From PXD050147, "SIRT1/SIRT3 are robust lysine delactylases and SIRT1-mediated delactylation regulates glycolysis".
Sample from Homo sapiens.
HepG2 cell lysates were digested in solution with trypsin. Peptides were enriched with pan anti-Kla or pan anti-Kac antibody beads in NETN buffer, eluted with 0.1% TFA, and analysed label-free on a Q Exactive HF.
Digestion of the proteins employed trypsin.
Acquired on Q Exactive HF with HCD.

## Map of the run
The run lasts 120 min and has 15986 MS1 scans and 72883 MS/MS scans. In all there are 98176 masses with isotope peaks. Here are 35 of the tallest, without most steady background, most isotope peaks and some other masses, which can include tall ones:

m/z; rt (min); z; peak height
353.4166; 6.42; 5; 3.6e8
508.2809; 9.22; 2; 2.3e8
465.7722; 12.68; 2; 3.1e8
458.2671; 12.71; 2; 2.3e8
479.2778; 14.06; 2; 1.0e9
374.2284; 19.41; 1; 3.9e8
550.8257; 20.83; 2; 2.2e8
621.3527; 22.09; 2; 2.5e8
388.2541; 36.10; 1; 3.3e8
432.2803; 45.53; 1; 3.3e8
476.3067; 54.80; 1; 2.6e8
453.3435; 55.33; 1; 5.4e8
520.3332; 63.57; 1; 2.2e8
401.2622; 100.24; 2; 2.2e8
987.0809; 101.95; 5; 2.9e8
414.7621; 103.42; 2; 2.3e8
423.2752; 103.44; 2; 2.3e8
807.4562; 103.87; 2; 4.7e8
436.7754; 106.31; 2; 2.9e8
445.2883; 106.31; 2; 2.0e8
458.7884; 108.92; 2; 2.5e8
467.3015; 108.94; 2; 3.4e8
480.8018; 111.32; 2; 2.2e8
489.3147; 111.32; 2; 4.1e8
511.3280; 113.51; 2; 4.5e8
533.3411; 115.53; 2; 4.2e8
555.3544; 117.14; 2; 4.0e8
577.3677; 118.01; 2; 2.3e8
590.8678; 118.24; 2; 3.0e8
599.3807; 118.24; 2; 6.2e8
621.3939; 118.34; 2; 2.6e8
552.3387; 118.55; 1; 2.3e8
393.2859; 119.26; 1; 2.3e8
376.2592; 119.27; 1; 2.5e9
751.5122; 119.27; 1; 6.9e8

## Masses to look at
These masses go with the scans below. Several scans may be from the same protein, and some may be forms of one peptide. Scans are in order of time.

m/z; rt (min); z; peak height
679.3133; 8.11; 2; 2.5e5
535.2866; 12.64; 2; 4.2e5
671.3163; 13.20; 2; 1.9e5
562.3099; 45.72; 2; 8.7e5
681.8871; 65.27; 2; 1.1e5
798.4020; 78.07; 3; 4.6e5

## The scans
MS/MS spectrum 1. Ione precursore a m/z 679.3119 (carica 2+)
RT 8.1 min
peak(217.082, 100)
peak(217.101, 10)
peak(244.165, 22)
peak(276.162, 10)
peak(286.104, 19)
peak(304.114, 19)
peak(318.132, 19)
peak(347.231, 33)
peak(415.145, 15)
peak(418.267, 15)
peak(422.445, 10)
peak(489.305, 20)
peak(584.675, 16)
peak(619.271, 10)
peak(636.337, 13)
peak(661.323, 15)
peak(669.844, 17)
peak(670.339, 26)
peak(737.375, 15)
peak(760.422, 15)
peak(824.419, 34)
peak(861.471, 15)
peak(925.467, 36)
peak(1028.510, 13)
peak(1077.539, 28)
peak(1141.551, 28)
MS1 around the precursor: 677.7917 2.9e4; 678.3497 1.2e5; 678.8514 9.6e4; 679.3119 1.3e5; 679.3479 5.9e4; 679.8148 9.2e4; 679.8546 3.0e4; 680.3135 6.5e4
Assigned peaks: y2 +K(lac)K 347.23, y3 +A 418.27, y4 +A 489.31, y5 +M(ox) 636.34, y7 +ST 824.42, y8 +T 925.47, y10 +SE 1141.55, b2 +SE 217.08, b3 +S 304.11, y7-CH4SO 760.42, y8-CH4SO 861.47, y10-CH4SO 1077.54, b3-H2O 286.10, b4-H2O 415.15, internal-SET 318.13
Ranking:
1. SESETSTM(ox)AAK(lac)K - 90%

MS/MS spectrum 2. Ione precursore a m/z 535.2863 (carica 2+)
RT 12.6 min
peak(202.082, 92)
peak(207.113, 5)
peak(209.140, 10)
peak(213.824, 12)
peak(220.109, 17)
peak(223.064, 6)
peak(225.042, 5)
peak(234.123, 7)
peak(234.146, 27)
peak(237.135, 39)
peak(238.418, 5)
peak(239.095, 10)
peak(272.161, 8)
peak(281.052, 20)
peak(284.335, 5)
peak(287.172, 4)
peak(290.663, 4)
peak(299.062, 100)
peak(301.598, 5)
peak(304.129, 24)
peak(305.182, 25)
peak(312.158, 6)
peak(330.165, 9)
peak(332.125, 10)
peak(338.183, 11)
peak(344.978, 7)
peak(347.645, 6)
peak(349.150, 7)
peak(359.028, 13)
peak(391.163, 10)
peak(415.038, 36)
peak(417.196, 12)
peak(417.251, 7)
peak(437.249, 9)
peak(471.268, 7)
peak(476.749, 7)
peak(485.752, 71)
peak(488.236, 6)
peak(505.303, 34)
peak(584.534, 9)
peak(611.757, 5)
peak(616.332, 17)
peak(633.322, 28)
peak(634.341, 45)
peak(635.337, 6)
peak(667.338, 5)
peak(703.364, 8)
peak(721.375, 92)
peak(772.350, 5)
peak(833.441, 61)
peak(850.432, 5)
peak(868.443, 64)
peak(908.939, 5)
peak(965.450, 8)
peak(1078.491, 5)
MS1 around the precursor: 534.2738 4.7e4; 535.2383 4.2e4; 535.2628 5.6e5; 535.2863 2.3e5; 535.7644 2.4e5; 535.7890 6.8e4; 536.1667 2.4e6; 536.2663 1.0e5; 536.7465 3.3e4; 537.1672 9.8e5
Assigned peaks: y3 +LER 417.25, y5 +TD 633.32, y6 +K(lac) 833.44, y7 2+ +H 485.75, b2 +VH 237.14, b3 +K(lac) 437.25, y7-H2O 2+ 476.75, a2 209.14, internal-TDL-H2O 312.16, internal-TDL 330.17, internal-K(lac)TD 417.20
Ranking:
1. VHK(lac)TDLER - 90%

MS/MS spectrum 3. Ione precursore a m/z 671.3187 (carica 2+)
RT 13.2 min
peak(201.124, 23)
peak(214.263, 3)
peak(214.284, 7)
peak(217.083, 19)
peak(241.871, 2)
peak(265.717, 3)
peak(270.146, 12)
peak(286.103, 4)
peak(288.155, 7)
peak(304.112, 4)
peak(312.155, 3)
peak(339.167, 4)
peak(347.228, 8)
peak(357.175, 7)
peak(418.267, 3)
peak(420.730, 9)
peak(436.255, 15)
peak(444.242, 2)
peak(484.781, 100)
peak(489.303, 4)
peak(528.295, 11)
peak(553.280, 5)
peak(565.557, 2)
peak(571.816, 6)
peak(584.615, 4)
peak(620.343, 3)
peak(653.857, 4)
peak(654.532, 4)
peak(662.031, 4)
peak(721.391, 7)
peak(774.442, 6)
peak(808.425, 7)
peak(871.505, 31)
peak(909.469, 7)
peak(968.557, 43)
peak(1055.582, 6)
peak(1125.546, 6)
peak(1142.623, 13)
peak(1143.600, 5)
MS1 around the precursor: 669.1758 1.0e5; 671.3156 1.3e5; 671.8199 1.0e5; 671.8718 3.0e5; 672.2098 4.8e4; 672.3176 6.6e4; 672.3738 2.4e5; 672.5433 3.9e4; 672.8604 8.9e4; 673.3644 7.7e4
Compared with scan 1, this peptide measures about 15.99 Da lighter. Recurring here: that scan's b2, b3, y2, y3 and y4. Shifted by that mass: scan 1's y5 to 620.34, y7 to 808.43, y8 to 909.47, y10 to 1125.55.
Assigned peaks: y2 +K(lac)K 347.23, y3 +A 418.27, y4 +A 489.30, y5 +M 620.34, y6 +T 721.39, y7 +S 808.43, y8 +T 909.47, y10 +SE 1125.55, b2 +SE 217.08, b3 +S 304.11, b3-H2O 286.10
Ranking:
1. SESETSTMAAK(lac)K - 85%

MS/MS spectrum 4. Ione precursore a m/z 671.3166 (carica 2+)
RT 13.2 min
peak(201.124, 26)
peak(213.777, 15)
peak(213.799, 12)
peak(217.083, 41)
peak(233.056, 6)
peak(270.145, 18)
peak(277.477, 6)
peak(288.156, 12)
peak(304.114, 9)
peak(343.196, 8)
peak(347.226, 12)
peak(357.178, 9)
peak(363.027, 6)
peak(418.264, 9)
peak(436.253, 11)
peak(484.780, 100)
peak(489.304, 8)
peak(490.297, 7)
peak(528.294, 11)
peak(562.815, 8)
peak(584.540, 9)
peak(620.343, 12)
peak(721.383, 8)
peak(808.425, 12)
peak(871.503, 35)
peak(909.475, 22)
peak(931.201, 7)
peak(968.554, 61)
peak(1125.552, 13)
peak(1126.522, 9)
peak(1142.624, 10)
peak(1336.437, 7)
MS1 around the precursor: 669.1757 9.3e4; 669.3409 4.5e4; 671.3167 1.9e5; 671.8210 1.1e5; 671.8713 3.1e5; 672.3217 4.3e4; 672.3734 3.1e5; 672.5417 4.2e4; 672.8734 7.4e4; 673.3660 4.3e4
The same precursor as scan 3 and at about the same time. Recurring here: that scan's y2, y3, y4, y5, y6, y7, y8 and y10.
Assigned peaks: y2 +K(lac)K 347.23, y3 +A 418.26, y4 +A 489.30, y5 +M 620.34, y6 +T 721.38, y7 +S 808.43, y8 +T 909.48, y10 +SE 1125.55, b2 +SE 217.08, b3 +S 304.11, internal-AAK(lac) 343.20
Ranking:
1. SESETSTMAAK(lac)K - 90%

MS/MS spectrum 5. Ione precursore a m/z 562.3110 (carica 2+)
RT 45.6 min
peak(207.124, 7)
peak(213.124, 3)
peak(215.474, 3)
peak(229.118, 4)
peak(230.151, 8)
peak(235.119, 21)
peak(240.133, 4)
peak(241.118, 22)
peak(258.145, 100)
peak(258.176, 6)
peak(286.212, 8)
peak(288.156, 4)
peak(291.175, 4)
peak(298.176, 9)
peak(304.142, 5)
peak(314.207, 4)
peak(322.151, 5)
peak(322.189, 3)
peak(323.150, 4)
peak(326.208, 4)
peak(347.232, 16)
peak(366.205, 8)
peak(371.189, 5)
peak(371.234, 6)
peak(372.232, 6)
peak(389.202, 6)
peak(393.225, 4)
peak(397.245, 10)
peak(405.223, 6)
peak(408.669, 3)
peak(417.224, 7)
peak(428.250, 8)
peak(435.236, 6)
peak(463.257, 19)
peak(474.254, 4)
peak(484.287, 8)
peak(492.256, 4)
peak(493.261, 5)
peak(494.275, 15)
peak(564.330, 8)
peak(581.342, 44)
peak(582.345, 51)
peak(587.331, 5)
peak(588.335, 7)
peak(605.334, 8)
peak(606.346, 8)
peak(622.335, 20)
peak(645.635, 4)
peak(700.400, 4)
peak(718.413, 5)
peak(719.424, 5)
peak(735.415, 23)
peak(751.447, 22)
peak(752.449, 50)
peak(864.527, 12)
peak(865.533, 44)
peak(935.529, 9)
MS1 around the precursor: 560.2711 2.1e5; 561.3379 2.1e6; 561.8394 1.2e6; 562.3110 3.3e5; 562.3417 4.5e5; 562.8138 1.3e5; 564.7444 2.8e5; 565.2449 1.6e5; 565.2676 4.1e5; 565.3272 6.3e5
Assigned peaks: y2 +FR 322.19, y3 +A 393.23, y4 +T 494.28, y5 +Q 622.34, y6 +L 735.42, y7 +K(lac) 935.53, b3 +TSK(lac) 389.20, b6 2+ +LQT 366.21, b3-H2O 371.19
Ranking:
1. TSK(lac)LQTAFR - 40%

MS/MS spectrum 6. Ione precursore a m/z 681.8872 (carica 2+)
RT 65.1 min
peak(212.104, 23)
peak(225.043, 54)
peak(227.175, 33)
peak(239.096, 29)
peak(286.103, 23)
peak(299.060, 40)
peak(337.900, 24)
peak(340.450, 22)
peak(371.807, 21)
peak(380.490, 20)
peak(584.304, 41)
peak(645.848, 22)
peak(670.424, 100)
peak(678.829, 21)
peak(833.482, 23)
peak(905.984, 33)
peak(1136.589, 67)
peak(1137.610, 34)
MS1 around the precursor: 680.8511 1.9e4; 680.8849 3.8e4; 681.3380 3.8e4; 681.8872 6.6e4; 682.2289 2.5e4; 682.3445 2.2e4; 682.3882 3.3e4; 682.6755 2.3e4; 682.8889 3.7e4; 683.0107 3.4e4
Assigned peaks: y5 670.42, y6 +Y 833.48, y9 +TDS 1136.59, b2 +LI 227.18
Ranking:
1. LITDSYPVVK(lac)R - 40%

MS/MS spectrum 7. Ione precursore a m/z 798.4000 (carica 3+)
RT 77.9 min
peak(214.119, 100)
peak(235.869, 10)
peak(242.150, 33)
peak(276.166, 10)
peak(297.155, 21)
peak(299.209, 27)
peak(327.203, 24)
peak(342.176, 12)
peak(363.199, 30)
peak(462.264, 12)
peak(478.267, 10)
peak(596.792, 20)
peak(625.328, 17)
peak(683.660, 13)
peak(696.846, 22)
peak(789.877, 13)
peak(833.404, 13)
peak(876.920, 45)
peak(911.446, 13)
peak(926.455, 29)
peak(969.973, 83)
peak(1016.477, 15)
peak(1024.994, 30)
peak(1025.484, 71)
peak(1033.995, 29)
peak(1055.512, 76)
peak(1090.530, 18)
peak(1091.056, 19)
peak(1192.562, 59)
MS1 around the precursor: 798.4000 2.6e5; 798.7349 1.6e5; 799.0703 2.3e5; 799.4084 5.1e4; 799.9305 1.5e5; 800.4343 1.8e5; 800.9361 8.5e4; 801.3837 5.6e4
Assigned peaks: y2 +TR 276.17, y3 +S 363.20, y4 +V 462.26, y5 +Y 625.33, y8 +GTQ 911.45, y10 +GS 1055.51, y11 +H 1192.56, y11 2+ 596.79, y12 2+ +K(lac) 696.85, y13 2+ +W 789.88, y14 2+ +S 833.40, y15 2+ +S 876.92, y16 2+ +V 926.46, y17 2+ +S 969.97, y18 2+ +Q 1034.00, y19 2+ +I 1090.53, b3 +GGV 214.12, b4 +I 327.20, y18-H2O 2+ 1024.99, y18-NH3 2+ 1025.48, a4 299.21, internal-IQ 242.15
Ranking:
1. GGVIQSVSSWK(lac)HGSGTQYVSTR - 90%

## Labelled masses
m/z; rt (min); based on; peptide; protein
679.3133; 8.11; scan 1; SESETSTM(ox)AAK(lac)K; ARK2N
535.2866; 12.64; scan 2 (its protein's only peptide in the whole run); VHK(lac)TDLER; ATXN3 (rests on one peptide)
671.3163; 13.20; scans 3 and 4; SESETSTMAAK(lac)K; ARK2N
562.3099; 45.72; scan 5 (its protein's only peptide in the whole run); TSK(lac)LQTAFR (only a guess); KBTBD2, if the peptide is right (rests on one peptide)
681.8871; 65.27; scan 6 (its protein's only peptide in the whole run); LITDSYPVVK(lac)R (only a guess); POLD4, if the peptide is right (rests on one peptide)
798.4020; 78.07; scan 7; GGVIQSVSSWK(lac)HGSGTQYVSTR; ARK2N

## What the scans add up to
- Scans 1, 3, 4 and 7: 2 peptides of Protein ARK2N (ARK2N, Q96B23). These scans cover residues 145-156 and 348-369 of its 404 residues.